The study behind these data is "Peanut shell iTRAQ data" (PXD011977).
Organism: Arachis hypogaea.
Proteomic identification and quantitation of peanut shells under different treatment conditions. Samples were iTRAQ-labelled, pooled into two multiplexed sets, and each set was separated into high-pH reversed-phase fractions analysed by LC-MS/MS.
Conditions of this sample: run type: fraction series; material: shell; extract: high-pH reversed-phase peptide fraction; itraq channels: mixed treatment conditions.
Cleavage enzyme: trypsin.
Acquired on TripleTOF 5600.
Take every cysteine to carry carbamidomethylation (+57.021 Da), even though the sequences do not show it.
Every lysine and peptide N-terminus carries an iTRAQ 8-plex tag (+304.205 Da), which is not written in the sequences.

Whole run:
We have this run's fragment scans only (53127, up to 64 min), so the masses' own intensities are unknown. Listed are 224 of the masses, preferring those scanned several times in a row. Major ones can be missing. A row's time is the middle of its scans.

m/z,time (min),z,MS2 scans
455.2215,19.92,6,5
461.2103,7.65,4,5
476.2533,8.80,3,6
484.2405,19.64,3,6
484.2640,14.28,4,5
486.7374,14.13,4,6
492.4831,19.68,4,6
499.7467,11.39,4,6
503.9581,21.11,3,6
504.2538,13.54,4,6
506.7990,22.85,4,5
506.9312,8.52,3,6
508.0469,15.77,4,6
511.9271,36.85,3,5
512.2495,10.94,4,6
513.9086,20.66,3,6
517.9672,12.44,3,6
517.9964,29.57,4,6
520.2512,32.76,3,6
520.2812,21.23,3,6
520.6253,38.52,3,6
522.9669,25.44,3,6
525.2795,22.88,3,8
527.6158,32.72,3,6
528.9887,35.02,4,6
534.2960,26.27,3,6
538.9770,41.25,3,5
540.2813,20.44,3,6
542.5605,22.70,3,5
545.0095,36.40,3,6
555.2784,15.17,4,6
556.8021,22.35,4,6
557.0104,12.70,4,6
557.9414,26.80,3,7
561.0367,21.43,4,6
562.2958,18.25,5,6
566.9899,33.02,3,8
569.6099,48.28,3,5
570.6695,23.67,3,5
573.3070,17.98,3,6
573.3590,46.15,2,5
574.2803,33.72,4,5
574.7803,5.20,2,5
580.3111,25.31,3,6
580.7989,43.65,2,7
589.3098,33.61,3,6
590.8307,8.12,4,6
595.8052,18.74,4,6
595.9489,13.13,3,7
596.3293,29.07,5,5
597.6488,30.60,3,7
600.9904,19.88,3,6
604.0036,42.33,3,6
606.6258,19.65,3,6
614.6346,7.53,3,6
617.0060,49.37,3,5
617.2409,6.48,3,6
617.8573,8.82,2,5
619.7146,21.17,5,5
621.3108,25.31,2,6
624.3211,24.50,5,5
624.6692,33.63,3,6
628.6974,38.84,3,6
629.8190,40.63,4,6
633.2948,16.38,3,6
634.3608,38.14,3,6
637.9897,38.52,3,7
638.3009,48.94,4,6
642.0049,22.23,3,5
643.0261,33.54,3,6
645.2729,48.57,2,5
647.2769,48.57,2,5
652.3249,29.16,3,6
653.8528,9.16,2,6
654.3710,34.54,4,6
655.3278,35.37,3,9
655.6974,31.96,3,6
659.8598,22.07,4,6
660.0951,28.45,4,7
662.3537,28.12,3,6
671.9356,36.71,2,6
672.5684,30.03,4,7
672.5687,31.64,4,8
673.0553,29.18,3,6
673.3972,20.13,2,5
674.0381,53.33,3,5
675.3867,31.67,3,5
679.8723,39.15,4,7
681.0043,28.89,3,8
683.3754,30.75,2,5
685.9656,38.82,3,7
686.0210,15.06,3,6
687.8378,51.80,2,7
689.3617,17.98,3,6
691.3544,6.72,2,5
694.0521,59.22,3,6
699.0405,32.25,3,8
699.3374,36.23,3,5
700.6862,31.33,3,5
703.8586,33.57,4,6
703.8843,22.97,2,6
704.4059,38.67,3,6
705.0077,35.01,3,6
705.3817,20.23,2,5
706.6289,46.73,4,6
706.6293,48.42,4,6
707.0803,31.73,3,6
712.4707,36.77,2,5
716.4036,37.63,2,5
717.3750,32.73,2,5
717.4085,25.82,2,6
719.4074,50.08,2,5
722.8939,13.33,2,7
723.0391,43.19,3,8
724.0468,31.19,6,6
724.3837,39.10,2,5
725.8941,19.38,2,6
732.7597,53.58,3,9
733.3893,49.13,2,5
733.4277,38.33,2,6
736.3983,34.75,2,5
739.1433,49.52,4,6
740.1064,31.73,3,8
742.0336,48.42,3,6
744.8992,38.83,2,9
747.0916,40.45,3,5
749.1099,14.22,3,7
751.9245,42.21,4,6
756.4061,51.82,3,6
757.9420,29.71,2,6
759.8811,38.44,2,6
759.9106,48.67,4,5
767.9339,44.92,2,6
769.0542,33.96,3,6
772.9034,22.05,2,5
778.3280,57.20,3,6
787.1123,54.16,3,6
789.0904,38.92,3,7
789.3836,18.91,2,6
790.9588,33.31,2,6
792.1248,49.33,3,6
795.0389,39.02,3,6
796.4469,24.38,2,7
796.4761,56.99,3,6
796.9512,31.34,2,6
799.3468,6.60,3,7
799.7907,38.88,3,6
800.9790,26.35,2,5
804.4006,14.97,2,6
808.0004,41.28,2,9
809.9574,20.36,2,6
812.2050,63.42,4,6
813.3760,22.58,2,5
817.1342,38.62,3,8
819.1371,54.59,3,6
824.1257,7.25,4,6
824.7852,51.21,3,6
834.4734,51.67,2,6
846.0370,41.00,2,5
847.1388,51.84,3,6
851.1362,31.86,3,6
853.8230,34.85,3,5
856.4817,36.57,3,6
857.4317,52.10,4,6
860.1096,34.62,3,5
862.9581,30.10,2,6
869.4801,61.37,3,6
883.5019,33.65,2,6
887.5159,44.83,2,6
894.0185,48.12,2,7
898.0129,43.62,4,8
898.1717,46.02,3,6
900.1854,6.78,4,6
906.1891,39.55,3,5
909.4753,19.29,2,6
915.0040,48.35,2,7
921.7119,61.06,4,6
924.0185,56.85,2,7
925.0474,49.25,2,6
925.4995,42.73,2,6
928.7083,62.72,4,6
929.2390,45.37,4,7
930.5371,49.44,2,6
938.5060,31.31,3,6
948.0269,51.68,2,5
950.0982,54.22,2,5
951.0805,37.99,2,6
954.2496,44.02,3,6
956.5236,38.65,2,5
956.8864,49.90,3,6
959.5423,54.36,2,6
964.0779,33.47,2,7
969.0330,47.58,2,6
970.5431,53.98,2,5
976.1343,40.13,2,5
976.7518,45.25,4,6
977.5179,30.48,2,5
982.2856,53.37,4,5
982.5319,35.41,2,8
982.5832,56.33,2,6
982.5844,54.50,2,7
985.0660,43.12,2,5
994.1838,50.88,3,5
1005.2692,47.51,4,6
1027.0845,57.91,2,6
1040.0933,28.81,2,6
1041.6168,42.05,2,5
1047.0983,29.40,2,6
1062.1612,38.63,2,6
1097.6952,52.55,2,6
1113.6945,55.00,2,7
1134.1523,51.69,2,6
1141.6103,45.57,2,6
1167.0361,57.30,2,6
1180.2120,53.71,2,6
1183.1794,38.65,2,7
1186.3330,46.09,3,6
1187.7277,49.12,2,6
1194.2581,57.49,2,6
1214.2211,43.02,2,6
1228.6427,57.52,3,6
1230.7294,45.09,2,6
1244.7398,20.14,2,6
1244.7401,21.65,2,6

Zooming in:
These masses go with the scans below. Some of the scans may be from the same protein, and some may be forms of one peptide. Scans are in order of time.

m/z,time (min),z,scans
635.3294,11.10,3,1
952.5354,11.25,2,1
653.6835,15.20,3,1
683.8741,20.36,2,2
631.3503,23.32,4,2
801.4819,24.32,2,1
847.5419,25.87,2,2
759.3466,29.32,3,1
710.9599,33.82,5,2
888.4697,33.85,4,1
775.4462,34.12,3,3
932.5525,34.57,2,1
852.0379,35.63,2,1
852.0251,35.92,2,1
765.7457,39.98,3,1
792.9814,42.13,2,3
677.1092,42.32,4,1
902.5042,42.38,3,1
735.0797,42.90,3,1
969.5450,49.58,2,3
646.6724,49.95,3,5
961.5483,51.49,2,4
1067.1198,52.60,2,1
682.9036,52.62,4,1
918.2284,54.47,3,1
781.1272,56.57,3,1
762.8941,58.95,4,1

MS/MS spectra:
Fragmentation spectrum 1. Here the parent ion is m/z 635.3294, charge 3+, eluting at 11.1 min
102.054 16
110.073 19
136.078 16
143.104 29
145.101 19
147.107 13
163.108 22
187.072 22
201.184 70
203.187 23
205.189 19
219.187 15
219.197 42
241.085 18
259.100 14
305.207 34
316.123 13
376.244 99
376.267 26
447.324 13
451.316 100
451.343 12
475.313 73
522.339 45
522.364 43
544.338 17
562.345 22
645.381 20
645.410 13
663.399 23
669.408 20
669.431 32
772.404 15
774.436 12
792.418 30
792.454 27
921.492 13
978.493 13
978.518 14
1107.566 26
Possible identities:
  AVSTEEGEQFAK, probability 0.99
Source protein: Ras-related protein RABB1c (Ahy_A04g021041, A0A445DJI2)
Fragment matches: 451.316 (y1); 522.364 (y2); 669.431 (y3); 376.244 (b1); 475.313 (b2); 562.345 (b3); 663.399 (b4); 792.454 (b5); 921.492 (b6); 978.493 (b7); 1107.566 (b8); 544.338 (b3-H2O); 645.381 (b4-H2O); 774.436 (b5-H2O); 447.324 (a2); 187.072 (internal EG); 102.054 (immonium E)

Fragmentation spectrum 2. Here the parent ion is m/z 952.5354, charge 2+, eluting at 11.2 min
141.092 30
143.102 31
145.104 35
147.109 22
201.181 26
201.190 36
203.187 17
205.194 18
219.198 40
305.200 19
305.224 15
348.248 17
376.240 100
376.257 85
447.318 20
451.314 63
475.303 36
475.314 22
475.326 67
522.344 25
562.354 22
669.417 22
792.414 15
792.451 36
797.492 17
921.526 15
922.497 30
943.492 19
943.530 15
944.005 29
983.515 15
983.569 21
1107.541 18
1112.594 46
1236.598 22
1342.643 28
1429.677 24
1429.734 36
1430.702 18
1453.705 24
Same neutral mass as scan 1, at another charge and at about the same time. Shared peaks include scan 1's b2, b3, b5, b8, y1 and y3.
Possible identities:
  AVSTEEGEQFAK, probability 0.99
Source protein: Ras-related protein RABB1c (Ahy_A04g021041, A0A445DJI2)
Fragment matches: 451.314 (y1); 669.417 (y3); 797.492 (y4); 1112.594 (y7); 1429.734 (y10); 475.314 (b2); 562.354 (b3); 792.451 (b5); 1107.541 (b8); 1453.705 (b11); 348.248 (a1); 447.318 (a2); 943.492 (precursor-H2O(2+)); 944.005 (precursor-NH3(2+))

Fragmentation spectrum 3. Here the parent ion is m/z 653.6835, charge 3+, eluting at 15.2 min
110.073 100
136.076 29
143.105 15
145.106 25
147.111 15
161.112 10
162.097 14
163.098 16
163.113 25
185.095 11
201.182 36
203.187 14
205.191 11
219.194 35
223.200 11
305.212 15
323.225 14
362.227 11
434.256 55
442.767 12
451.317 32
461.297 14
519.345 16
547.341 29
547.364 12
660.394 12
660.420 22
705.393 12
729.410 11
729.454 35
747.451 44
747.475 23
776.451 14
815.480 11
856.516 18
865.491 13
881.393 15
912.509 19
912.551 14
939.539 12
Possible identities:
  EILSHYPSNYK, probability 0.99
Source protein: Large ribosomal subunit protein uL30 N-terminal eukaryotes domain-containing protein (Ahy_A08g038701, A0A445BU40)
Fragment matches: 451.317 (y1); 912.509 (y5); 434.256 (b1); 547.341 (b2); 660.420 (b3); 747.451 (b4); 442.767 (b5(2+)); 729.454 (b4-H2O); 519.345 (a2); 110.073 (immonium H); 136.076 (immonium Y); 305.212 (intact tag)

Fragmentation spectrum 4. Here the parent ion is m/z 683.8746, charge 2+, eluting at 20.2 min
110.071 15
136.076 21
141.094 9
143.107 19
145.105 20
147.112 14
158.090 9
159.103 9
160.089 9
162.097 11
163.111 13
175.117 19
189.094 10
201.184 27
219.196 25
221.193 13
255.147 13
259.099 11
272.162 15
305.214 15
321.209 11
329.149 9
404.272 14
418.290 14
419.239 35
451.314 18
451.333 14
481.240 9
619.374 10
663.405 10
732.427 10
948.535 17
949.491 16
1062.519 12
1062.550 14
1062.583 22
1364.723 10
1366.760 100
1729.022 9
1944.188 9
Possible identities:
  LSASAVDFPR, probability 0.90
Source protein: carotenoid 9,10-dioxygenase (Ahy_B08g089822, A0A444XYY6)
Fragment matches: 175.117 (y1); 419.239 (y3); 949.491 (y9); 418.290 (b1); 663.405 (b4); 948.535 (b7); 158.090 (y1-NH3); 255.147 (y2-NH3); 1366.760 (precursor); 305.214 (intact tag)

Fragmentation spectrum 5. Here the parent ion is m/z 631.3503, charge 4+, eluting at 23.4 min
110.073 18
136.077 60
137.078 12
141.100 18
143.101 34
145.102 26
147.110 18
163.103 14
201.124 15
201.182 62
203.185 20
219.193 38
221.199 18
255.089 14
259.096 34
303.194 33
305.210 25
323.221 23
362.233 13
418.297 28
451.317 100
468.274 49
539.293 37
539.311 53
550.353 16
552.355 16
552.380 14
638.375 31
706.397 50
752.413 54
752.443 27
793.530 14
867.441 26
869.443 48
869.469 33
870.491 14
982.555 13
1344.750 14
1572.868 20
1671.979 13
Possible identities:
  YAVNVVDISMENKK, probability 0.99
Source protein: Mitochondrial Rho GTPase (DS421_19g652850, A0A6B9V6X6)
Fragment matches: 451.317 (y1); 1344.750 (y6); 1572.868 (y8); 1671.979 (y9); 468.274 (b1); 539.311 (b2); 638.375 (b3); 752.413 (b4); 136.077 (immonium Y); 305.210 (intact tag)

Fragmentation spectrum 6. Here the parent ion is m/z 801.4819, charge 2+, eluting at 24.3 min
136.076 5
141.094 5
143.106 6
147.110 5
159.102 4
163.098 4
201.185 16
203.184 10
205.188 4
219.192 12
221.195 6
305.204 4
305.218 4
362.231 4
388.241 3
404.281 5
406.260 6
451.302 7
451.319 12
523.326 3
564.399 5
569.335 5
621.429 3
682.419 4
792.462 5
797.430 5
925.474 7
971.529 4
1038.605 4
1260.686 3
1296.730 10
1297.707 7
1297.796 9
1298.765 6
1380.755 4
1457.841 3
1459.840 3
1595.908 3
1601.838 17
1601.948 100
Possible identities:
  TYLDGALLK, probability 0.90
Source protein: DUF7906 domain-containing protein (Ahy_B01g055514, A0A445AWC6)
Fragment matches: 451.319 (y1); 564.399 (y2); 406.260 (b1); 682.419 (b3); 797.430 (b4); 136.076 (immonium Y)

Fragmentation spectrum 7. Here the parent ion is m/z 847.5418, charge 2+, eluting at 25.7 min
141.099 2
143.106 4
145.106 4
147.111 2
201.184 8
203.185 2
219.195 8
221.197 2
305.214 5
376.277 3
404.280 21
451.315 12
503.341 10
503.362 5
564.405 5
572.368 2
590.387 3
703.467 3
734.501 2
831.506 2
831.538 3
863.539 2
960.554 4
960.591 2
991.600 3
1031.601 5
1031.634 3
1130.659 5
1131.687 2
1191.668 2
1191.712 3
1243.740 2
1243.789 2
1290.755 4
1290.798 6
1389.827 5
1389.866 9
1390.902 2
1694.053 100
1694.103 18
Possible identities:
  VVSLQEAVIK, probability 0.99
Source protein: Uncharacterized protein (Ahy_A04g017068, A0A445D9V5)
Fragment matches: 451.315 (y1); 564.405 (y2); 734.501 (y4); 863.539 (y5); 991.600 (y6); 1191.712 (y8); 1290.798 (y9); 404.280 (b1); 503.341 (b2); 590.387 (b3); 703.467 (b4); 831.538 (b5); 960.554 (b6); 1031.601 (b7); 1130.659 (b8); 1243.740 (b9); 572.368 (b3-H2O); 376.277 (a1); 1694.053 (precursor)

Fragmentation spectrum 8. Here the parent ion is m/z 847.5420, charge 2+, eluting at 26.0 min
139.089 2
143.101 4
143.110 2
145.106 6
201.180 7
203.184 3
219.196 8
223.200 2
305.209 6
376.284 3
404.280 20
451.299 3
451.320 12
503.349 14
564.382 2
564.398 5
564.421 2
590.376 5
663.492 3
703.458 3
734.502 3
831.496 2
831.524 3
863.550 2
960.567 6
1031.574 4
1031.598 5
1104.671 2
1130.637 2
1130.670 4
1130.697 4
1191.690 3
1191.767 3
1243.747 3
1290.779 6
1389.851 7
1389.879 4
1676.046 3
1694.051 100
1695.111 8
Same precursor as scan 7 and at about the same time. The peaks in common include that scan's b7, b8, b9, y1, y2, y4, y5 and y9.
Possible identities:
  VVSLQEAVIK, probability 0.99
Source protein: Uncharacterized protein (Ahy_A04g017068, A0A445D9V5)
Fragment matches: 451.320 (y1); 564.398 (y2); 734.502 (y4); 863.550 (y5); 1104.671 (y7); 1290.779 (y9); 404.280 (b1); 503.349 (b2); 590.376 (b3); 703.458 (b4); 831.524 (b5); 960.567 (b6); 1031.598 (b7); 1130.670 (b8); 1243.747 (b9); 376.284 (a1); 1694.051 (precursor); 305.209 (intact tag)

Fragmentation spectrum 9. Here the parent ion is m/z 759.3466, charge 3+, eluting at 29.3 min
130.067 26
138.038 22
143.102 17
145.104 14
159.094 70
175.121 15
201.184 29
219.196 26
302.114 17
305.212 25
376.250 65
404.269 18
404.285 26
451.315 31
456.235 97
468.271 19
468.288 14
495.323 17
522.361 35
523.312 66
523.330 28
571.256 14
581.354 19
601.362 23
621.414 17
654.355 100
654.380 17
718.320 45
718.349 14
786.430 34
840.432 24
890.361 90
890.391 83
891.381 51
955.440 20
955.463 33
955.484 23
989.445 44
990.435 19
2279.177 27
Possible identities:
  AFMWDSGSTVGDFDGHSR, probability 0.99
Source protein: Uncharacterized protein (Ahy_A09g042154, A0A445BEX1)
Fragment matches: 175.121 (y1); 456.235 (y4); 571.256 (y5); 718.320 (y6); 890.361 (y8); 989.445 (y9); 376.250 (b1); 523.312 (b2); 654.355 (b3); 840.432 (b4); 955.463 (b5); 495.323 (a2); 302.114 (internal WD); 159.094 (immonium W); 305.212 (intact tag)

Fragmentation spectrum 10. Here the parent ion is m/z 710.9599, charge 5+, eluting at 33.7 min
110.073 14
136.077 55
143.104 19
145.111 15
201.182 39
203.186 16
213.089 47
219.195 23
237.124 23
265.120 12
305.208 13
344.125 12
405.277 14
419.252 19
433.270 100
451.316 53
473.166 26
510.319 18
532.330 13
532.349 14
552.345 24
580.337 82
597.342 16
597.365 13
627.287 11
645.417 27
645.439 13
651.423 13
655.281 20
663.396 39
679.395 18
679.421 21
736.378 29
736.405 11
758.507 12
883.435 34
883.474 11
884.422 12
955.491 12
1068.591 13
Possible identities:
  QFVPDMEITYIPEGSHFVHEQVPDK, probability 0.90
Source protein: AB hydrolase-1 domain-containing protein (Ahy_B03g066876, A0A445A5E1)
Fragment matches: 451.316 (y1); 663.396 (y3); 955.491 (y14(2+)); 433.270 (b1); 580.337 (b2); 405.277 (a1); 552.345 (a2); 213.089 (internal PD); 237.124 (internal TY-CO); 265.120 (internal TY); 344.125 (internal PDM); 473.166 (internal PDME); 655.281 (internal PEGSHF); 110.073 (immonium H); 136.077 (immonium Y)

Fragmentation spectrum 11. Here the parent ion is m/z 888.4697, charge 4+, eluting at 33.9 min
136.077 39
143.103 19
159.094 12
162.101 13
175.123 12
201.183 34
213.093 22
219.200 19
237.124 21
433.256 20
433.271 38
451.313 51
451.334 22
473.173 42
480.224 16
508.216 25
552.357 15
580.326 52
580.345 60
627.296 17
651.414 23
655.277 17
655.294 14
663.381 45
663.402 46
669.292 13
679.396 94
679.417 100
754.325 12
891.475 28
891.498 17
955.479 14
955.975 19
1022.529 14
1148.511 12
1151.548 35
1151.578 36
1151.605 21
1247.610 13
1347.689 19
Same neutral mass as scan 10, in a different charge state and at about the same time. Shared peaks include scan 10's b1, b2, y1, y3 and y14(2+).
Possible identities:
  QFVPDMEITYIPEGSHFVHEQVPDK, probability 0.90
Source protein: AB hydrolase-1 domain-containing protein (Ahy_B03g066876, A0A445A5E1)
Fragment matches: 451.313 (y1); 663.402 (y3); 955.479 (y14(2+)); 433.271 (b1); 580.345 (b2); 679.417 (b3); 891.498 (b5); 1022.529 (b6); 1151.578 (b7); 1247.610 (b8-NH3); 1347.689 (b9-H2O); 552.357 (a2); 651.414 (a3); 473.173 (internal PDME); 508.216 (internal PEGSH); 136.077 (immonium Y); 955.975 (y14(2+) iso1)

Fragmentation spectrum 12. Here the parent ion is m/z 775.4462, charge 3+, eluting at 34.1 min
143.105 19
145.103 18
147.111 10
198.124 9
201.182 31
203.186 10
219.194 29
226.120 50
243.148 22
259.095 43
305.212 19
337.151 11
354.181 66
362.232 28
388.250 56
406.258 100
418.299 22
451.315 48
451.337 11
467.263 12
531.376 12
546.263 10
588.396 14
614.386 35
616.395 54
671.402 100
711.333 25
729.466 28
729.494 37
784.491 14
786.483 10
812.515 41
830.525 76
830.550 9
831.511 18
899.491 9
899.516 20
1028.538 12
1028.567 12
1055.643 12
Possible identities:
  TPILTPQQLEDIGYK, probability 0.99
Source protein: Uncharacterized protein (Ahy_A04g017068, A0A445D9V5)
Fragment matches: 451.315 (y1); 614.386 (y2); 671.402 (y3); 784.491 (y4); 899.516 (y5); 1028.567 (y6); 406.258 (b1); 616.395 (b3); 729.494 (b4); 830.525 (b5); 1055.643 (b7); 812.515 (b5-H2O); 588.396 (a3); 198.124 (internal PQ-CO); 226.120 (internal PQ); 354.181 (internal PQQ); 467.263 (internal PQQL); 711.333 (internal PQQLED); 305.212 (intact tag)

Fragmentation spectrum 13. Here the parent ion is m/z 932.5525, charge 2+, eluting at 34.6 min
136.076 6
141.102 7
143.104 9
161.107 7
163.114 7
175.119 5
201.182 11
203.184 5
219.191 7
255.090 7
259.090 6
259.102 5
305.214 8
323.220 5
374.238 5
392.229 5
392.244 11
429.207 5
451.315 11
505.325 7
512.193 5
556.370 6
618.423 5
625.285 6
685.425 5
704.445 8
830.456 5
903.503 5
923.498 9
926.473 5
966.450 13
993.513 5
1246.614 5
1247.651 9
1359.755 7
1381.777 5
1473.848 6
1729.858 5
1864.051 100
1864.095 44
Possible identities:
  SIIGTANSMGIQIVR, probability 0.80
Source protein: Large ribosomal subunit protein uL11m (Ahy_A06g026846, A0A445CLU6), if the peptide is right
Fragment matches: 175.119 (y1); 685.425 (y6); 903.503 (y8); 1359.755 (y13); 392.244 (b1); 505.325 (b2); 618.423 (b3); 1864.051 (precursor); 305.214 (intact tag)

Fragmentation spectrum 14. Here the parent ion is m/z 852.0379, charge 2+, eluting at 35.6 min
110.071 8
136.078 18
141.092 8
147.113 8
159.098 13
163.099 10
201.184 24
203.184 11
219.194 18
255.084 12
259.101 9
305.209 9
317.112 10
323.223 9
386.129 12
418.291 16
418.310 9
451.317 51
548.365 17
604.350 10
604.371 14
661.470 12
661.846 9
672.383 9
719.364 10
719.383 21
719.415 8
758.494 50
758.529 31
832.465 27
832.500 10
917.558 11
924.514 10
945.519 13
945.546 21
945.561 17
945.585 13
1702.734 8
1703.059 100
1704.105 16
Possible identities:
  LADDLIPPLK, probability 0.99
Source protein: Mitochondrial Rho GTPase (DS421_19g652850, A0A6B9V6X6)
Fragment matches: 451.317 (y1); 758.494 (y4); 418.291 (b1); 604.371 (b3); 719.383 (b4); 832.465 (b5); 945.561 (b6); 917.558 (a6); 305.209 (intact tag)

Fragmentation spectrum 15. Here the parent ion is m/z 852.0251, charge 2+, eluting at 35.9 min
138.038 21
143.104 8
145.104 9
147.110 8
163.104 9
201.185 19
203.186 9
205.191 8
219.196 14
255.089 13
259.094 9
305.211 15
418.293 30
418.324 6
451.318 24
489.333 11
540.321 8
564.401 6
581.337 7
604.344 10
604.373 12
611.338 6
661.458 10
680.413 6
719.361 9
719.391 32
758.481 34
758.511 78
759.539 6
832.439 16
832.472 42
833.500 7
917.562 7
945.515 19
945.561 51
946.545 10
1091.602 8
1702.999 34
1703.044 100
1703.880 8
Same precursor as scan 14 and at about the same time. Shared peaks include that scan's b1, b4, b5, b6, y1 and y4.
Possible identities:
  LADDLIPPLK, probability 0.99
Source protein: Mitochondrial Rho GTPase (DS421_19g652850, A0A6B9V6X6)
Fragment matches: 451.318 (y1); 564.401 (y2); 661.458 (y3); 758.511 (y4); 418.293 (b1); 489.333 (b2); 719.391 (b4); 832.472 (b5); 945.561 (b6); 917.562 (a6); 305.211 (intact tag)

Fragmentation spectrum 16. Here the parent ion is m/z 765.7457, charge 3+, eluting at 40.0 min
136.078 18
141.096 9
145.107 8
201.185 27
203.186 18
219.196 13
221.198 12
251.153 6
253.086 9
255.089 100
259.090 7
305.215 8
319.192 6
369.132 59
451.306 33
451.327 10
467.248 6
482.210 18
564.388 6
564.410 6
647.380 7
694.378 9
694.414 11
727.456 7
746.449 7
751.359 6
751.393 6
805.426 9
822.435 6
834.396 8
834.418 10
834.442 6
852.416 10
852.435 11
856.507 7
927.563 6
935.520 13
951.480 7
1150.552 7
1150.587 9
Possible identities:
  ETSETVQAFAAEYLK, probability 0.99
Source protein: DUF7906 domain-containing protein (Ahy_B01g055514, A0A445AWC6)
Fragment matches: 451.327 (y1); 564.410 (y2); 727.456 (y3); 856.507 (y4); 927.563 (y5); 852.416 (b5); 951.480 (b6); 1150.587 (b8); 834.418 (b5-H2O); 136.078 (immonium Y); 305.215 (intact tag)

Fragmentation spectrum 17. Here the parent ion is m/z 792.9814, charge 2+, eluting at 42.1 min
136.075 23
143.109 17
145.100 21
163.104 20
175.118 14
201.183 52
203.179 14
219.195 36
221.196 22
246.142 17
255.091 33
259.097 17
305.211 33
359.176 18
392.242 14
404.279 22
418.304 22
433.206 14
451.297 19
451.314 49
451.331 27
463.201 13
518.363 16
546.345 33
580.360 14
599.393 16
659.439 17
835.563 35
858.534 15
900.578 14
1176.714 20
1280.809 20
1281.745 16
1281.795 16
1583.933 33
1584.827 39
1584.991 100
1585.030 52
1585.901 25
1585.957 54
Possible identities:
  LQILQSFK, probability 0.55
Source protein: NmrA-like domain-containing protein (Ahy_Scaffold1g107357, A0A444WVF7), if the peptide is right
Fragment matches: 451.314 (y1); 418.304 (b1); 546.345 (b2); 659.439 (b3); 900.578 (b5); 518.363 (a2); 1584.991 (precursor); 305.211 (intact tag)

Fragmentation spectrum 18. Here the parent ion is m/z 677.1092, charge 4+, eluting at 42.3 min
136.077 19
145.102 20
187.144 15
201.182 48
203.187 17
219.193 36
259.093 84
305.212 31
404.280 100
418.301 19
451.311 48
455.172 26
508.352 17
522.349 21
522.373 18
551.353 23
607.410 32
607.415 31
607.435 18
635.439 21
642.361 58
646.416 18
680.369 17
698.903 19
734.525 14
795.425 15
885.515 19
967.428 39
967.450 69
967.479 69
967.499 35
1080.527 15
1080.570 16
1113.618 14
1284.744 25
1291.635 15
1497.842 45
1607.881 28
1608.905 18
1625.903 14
Possible identities:
  VFEDGDLQTLGLLDYDKR, probability 0.99
Source protein: carotenoid 9,10-dioxygenase (Ahy_B08g089822, A0A444XYY6)
Fragment matches: 607.415 (y2); 885.515 (y4); 1113.618 (y6); 642.361 (y8(2+)); 698.903 (y9(2+)); 1497.842 (y10); 1625.903 (y11); 404.280 (b1); 551.353 (b2); 795.425 (b4); 967.479 (b6); 1080.570 (b7); 1607.881 (y11-H2O); 1608.905 (y11-NH3); 1291.635 (b9-H2O); 136.077 (immonium Y); 305.212 (intact tag)

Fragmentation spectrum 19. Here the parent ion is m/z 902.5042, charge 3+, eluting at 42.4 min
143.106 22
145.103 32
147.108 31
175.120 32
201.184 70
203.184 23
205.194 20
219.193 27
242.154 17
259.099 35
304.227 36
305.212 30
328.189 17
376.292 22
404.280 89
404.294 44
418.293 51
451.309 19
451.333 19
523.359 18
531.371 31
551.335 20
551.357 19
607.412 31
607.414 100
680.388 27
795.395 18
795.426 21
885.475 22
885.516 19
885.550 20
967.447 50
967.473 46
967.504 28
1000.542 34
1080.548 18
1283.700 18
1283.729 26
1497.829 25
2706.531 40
Same neutral mass as scan 18, in a different charge state and at about the same time. Shared peaks include scan 18's b1, b2, b4, b6, b7, y2, y4 and y10.
Possible identities:
  VFEDGDLQTLGLLDYDKR, probability 0.99
Source protein: carotenoid 9,10-dioxygenase (Ahy_B08g089822, A0A444XYY6)
Fragment matches: 175.120 (y1); 607.414 (y2); 885.516 (y4); 1000.542 (y5); 1283.729 (y8); 1497.829 (y10); 404.280 (b1); 551.357 (b2); 680.388 (b3); 795.426 (b4); 967.473 (b6); 1080.548 (b7); 376.292 (a1); 523.359 (a2); 305.212 (intact tag)

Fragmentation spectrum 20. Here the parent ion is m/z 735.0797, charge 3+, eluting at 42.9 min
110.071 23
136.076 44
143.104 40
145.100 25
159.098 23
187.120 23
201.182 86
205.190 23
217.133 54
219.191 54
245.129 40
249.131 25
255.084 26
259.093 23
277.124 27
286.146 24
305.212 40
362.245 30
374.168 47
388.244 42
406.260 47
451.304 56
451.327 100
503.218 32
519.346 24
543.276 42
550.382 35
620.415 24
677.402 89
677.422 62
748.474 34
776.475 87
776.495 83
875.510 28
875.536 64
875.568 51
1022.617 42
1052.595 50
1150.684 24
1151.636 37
Possible identities:
  TITGVVFEPFEEVK, probability 0.50
  TLTGVVFEPFEEVK, probability 0.50
Source protein: Ferritin (Ahy_A07g031814, A0A445C556)
Fragment matches (top candidate): 451.327 (y1); 550.382 (y2); 1052.595 (y6); 406.260 (b1); 519.346 (b2); 677.422 (b4); 776.475 (b5); 875.536 (b6); 1022.617 (b7); 374.168 (internal FEP); 305.212 (intact tag)

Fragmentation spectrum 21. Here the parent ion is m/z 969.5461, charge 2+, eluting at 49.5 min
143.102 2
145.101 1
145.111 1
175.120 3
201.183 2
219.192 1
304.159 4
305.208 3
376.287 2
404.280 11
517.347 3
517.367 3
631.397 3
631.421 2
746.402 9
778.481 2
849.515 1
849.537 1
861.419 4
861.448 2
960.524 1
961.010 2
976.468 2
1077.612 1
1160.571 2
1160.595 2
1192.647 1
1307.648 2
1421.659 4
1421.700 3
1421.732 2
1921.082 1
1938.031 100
Possible identities:
  VLNFAIDDSILEER, probability 0.99
Source protein: adenylate kinase (Ahy_A01g002415, A0A445ER63)
Fragment matches: 175.120 (y1); 304.159 (y2); 746.402 (y6); 861.419 (y7); 976.468 (y8); 1160.571 (y10); 1307.648 (y11); 1421.700 (y12); 404.280 (b1); 517.367 (b2); 631.397 (b3); 778.481 (b4); 849.515 (b5); 1077.612 (b7); 1192.647 (b8); 376.287 (a1); 960.524 (precursor-H2O(2+)); 961.010 (precursor-NH3(2+)); 1938.031 (precursor)

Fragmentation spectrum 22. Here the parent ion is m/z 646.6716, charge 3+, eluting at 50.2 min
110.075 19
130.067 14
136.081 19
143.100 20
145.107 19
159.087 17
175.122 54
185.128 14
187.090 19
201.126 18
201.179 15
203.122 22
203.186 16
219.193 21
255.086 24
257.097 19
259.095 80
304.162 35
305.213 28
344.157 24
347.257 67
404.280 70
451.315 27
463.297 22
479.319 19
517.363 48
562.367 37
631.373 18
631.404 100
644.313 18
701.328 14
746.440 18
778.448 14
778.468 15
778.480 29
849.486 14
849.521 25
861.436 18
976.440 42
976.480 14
The same neutral mass as scan 21, in a different charge state. Shared peaks include that scan's b1, b2, b3, b4, b5, y1, y2 and y7.
Possible identities:
  VLNFAIDDSILEER, probability 0.99
Source protein: adenylate kinase (Ahy_A01g002415, A0A445ER63)
Fragment matches: 175.122 (y1); 304.162 (y2); 861.436 (y7); 976.440 (y8); 404.280 (b1); 517.363 (b2); 631.404 (b3); 778.480 (b4); 849.521 (b5); 305.213 (intact tag)

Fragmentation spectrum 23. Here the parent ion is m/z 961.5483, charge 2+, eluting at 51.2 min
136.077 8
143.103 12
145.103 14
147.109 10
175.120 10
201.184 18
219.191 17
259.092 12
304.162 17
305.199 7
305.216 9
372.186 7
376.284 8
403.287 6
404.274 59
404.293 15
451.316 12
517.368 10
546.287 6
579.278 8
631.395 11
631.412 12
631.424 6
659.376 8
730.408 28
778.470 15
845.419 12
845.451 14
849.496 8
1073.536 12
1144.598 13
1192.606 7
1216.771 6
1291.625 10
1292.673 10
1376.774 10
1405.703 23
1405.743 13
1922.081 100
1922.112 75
Possible identities:
  VLNFAIDDAILEER, probability 0.99
Source protein: a variant or close relative of adenylate kinase (Ahy_A01g002415, A0A445ER63)
Fragment matches: 175.120 (y1); 304.162 (y2); 546.287 (y4); 659.376 (y5); 730.408 (y6); 845.451 (y7); 1073.536 (y9); 1144.598 (y10); 1405.703 (y12); 404.274 (b1); 517.368 (b2); 631.412 (b3); 778.470 (b4); 1376.774 (b10); 376.284 (a1); 305.216 (intact tag)

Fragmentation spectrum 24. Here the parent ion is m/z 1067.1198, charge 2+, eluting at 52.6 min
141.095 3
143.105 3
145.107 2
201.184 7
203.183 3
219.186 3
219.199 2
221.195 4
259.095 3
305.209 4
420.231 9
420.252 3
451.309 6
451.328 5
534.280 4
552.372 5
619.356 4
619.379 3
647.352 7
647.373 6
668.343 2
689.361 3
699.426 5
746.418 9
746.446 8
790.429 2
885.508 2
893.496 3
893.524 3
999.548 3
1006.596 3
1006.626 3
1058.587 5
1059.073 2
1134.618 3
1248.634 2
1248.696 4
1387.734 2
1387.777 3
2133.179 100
Possible identities:
  DNLVFLQNWFTK, probability 0.99
Source protein: Carboxypeptidase (Ahy_B02g060232, A0A445AI67)
Fragment matches: 451.328 (y1); 552.372 (y2); 699.426 (y3); 885.508 (y4); 999.548 (y5); 1387.777 (y8); 534.280 (b2); 647.373 (b3); 746.446 (b4); 893.496 (b5); 1006.596 (b6); 1248.696 (b8); 619.379 (a3); 1058.587 (precursor-NH3(2+))

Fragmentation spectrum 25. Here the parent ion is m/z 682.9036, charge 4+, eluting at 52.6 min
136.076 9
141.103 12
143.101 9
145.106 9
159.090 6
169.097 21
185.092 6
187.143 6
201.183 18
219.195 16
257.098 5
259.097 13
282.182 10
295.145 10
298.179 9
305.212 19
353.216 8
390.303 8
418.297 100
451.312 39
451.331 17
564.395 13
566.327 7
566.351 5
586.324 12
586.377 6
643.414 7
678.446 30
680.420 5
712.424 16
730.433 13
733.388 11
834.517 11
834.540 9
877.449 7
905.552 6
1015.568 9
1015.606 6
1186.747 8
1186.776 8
Possible identities:
  IPAGSLDGLTTIVPALAGVNIK, probability 0.90
Source protein: Uncharacterized protein (Ahy_A04g017068, A0A445D9V5)
Fragment matches: 451.312 (y1); 564.395 (y2); 678.446 (y3); 834.540 (y5); 1186.747 (y9); 418.297 (b1); 586.377 (b3); 643.414 (b4); 730.433 (b5); 1015.568 (b8); 712.424 (b5-H2O); 390.303 (a1); 141.103 (internal PA-CO); 169.097 (internal PA); 282.182 (internal PAL); 353.216 (internal PALA); 305.212 (intact tag)

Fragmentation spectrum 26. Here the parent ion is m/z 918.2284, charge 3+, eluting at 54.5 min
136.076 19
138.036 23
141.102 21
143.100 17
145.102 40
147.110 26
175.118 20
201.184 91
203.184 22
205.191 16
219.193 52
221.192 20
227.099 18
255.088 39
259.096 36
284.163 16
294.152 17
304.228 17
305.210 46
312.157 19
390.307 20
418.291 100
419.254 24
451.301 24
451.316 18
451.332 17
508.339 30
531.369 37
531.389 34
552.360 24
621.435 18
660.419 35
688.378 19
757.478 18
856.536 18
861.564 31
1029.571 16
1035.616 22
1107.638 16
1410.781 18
Possible identities:
  ILEFLDYNKFPLVTK, probability 0.80
Source protein: protein disulfide-isomerase (Ahy_A07g037335, A0A444Y916), if the peptide is right
Fragment matches: 451.316 (y1); 552.360 (y2); 861.564 (y5); 418.291 (b1); 531.389 (b2); 660.419 (b3); 1035.616 (b6); 390.307 (a1); 136.076 (immonium Y); 305.210 (intact tag)

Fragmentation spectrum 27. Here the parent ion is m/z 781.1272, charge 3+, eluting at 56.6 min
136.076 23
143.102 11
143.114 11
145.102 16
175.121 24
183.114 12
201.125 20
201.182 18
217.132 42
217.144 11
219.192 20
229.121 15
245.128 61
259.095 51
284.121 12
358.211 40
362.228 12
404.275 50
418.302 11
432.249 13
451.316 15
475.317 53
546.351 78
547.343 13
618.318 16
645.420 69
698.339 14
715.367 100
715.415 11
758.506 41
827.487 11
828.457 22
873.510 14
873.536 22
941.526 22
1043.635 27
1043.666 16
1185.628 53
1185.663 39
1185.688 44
Possible identities:
  VAAVIN(deam)LGIPFILPGESAVR, probability 0.99
Source protein: AB hydrolase-1 domain-containing protein (Ahy_B03g066876, A0A445A5E1)
Fragment matches: 175.121 (y1); 432.249 (y4); 618.318 (y6); 715.367 (y7); 828.457 (y8); 941.526 (y9); 1185.663 (y11); 404.275 (b1); 475.317 (b2); 546.351 (b3); 645.420 (b4); 758.506 (b5); 873.536 (b6); 1043.635 (b8); 698.339 (y7-NH3); 217.132 (internal PF-CO); 245.128 (internal PF); 284.121 (internal PGE); 358.211 (internal IPF)

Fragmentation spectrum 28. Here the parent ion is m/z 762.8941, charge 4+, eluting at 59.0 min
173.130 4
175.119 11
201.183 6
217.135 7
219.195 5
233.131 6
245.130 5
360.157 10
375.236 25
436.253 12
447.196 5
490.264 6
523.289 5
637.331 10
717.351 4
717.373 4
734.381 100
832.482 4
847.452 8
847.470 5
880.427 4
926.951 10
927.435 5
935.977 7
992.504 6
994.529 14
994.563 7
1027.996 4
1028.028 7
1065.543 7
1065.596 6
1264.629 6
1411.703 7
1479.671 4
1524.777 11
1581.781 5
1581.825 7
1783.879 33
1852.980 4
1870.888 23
Possible identities:
  MSVEEIRDFIGSDSLAFLPFDSLR, probability 0.99
Source protein: amidophosphoribosyltransferase (Ahy_A03g016364, A0A445E319)
Fragment matches: 175.119 (y1); 375.236 (y3); 490.264 (y4); 637.331 (y5); 734.381 (y6); 847.470 (y7); 994.529 (y8); 436.253 (b1); 523.289 (b2); 880.427 (b5); 1264.629 (b8); 1411.703 (b9); 1524.777 (b10); 1581.825 (b11); 1783.879 (b13); 1870.888 (b14); 935.977 (b14(2+)); 992.504 (b15(2+)); 1028.028 (b16(2+)); 717.351 (y6-NH3); 926.951 (b14-H2O(2+)); 927.435 (b14-NH3(2+)); 217.135 (internal PF-CO); 245.130 (internal PF); 360.157 (internal PFD)

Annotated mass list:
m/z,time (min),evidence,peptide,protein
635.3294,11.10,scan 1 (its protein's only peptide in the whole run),AVSTEEGEQFAK,Ras-related protein RABB1c (A0A445DJI2) (rests on one peptide)
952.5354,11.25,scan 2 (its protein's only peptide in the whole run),AVSTEEGEQFAK,Ras-related protein RABB1c (A0A445DJI2) (rests on one peptide)
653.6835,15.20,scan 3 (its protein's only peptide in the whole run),EILSHYPSNYK,Large ribosomal subunit protein uL30 N-terminal eukaryotes domain-containing protein (A0A445BU40) (rests on one peptide)
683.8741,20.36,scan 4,LSASAVDFPR,"carotenoid 9,10-dioxygenase (A0A444XYY6)"
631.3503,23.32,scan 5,YAVNVVDISMENKK,Mitochondrial Rho GTPase (A0A6B9V6X6)
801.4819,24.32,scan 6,TYLDGALLK,DUF7906 domain-containing protein (A0A445AWC6)
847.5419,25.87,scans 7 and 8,VVSLQEAVIK,Uncharacterized protein (A0A445D9V5)
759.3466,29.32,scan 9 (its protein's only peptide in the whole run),AFMWDSGSTVGDFDGHSR,Uncharacterized protein (A0A445BEX1) (rests on one peptide)
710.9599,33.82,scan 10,QFVPDMEITYIPEGSHFVHEQVPDK,AB hydrolase-1 domain-containing protein (A0A445A5E1)
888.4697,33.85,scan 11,QFVPDMEITYIPEGSHFVHEQVPDK,AB hydrolase-1 domain-containing protein (A0A445A5E1)
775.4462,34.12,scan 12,TPILTPQQLEDIGYK,Uncharacterized protein (A0A445D9V5)
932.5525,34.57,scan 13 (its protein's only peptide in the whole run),SIIGTANSMGIQIVR (uncertain),"Large ribosomal subunit protein uL11m (A0A445CLU6), if the peptide is right (rests on one peptide)"
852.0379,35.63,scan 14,LADDLIPPLK,Mitochondrial Rho GTPase (A0A6B9V6X6)
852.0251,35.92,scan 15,LADDLIPPLK,Mitochondrial Rho GTPase (A0A6B9V6X6)
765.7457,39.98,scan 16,ETSETVQAFAAEYLK,DUF7906 domain-containing protein (A0A445AWC6)
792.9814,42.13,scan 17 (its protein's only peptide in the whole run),LQILQSFK (uncertain),"NmrA-like domain-containing protein (A0A444WVF7), if the peptide is right (rests on one peptide)"
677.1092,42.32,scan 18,VFEDGDLQTLGLLDYDKR,"carotenoid 9,10-dioxygenase (A0A444XYY6)"
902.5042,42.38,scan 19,VFEDGDLQTLGLLDYDKR,"carotenoid 9,10-dioxygenase (A0A444XYY6)"
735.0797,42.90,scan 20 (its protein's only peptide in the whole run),TITGVVFEPFEEVK (I or L uncertain),Ferritin (A0A445C556) (rests on one peptide)
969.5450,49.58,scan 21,VLNFAIDDSILEER,adenylate kinase (A0A445ER63)
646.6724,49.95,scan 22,VLNFAIDDSILEER,adenylate kinase (A0A445ER63)
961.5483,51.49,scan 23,VLNFAIDDAILEER,a variant or close relative of adenylate kinase (A0A445ER63)
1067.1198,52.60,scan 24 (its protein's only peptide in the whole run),DNLVFLQNWFTK,Carboxypeptidase (A0A445AI67) (rests on one peptide)
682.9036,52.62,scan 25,IPAGSLDGLTTIVPALAGVNIK,Uncharacterized protein (A0A445D9V5)
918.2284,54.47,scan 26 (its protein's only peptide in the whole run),ILEFLDYNKFPLVTK (uncertain),"protein disulfide-isomerase (A0A444Y916), if the peptide is right (rests on one peptide)"
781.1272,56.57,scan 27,VAAVIN(deam)LGIPFILPGESAVR,AB hydrolase-1 domain-containing protein (A0A445A5E1)
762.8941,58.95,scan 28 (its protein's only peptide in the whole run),MSVEEIRDFIGSDSLAFLPFDSLR,amidophosphoribosyltransferase (A0A445E319) (rests on one peptide)

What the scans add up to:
- Scans 4, 18 and 19: 2 peptides of carotenoid 9,10-dioxygenase (Ahy_B08g089822, A0A444XYY6). These scans cover residues 175-192 and 372-381 of its 433 residues.
- Scans 5, 14 and 15: 2 peptides of Mitochondrial Rho GTPase (DS421_19g652850, A0A6B9V6X6). These scans cover residues 295-304 and 463-476 of its 671 residues.
- Scans 6 and 16: 2 peptides of DUF7906 domain-containing protein (Ahy_B01g055514, A0A445AWC6). These scans cover residues 430-438 and 678-692 of its 830 residues.
- Scans 7, 8, 12 and 25: 3 peptides of Uncharacterized protein (Ahy_A04g017068, A0A445D9V5). These scans cover residues 211-220, 301-315 and 389-410 of its 446 residues.
- Scans 10, 11 and 27: 2 peptides of AB hydrolase-1 domain-containing protein (Ahy_B03g066876, A0A445A5E1). These scans cover residues 119-138 and 275-299 of its 921 residues.
- Scans 21, 22 and 23: 2 peptides of adenylate kinase (Ahy_A01g002415, A0A445ER63) or of its close relatives.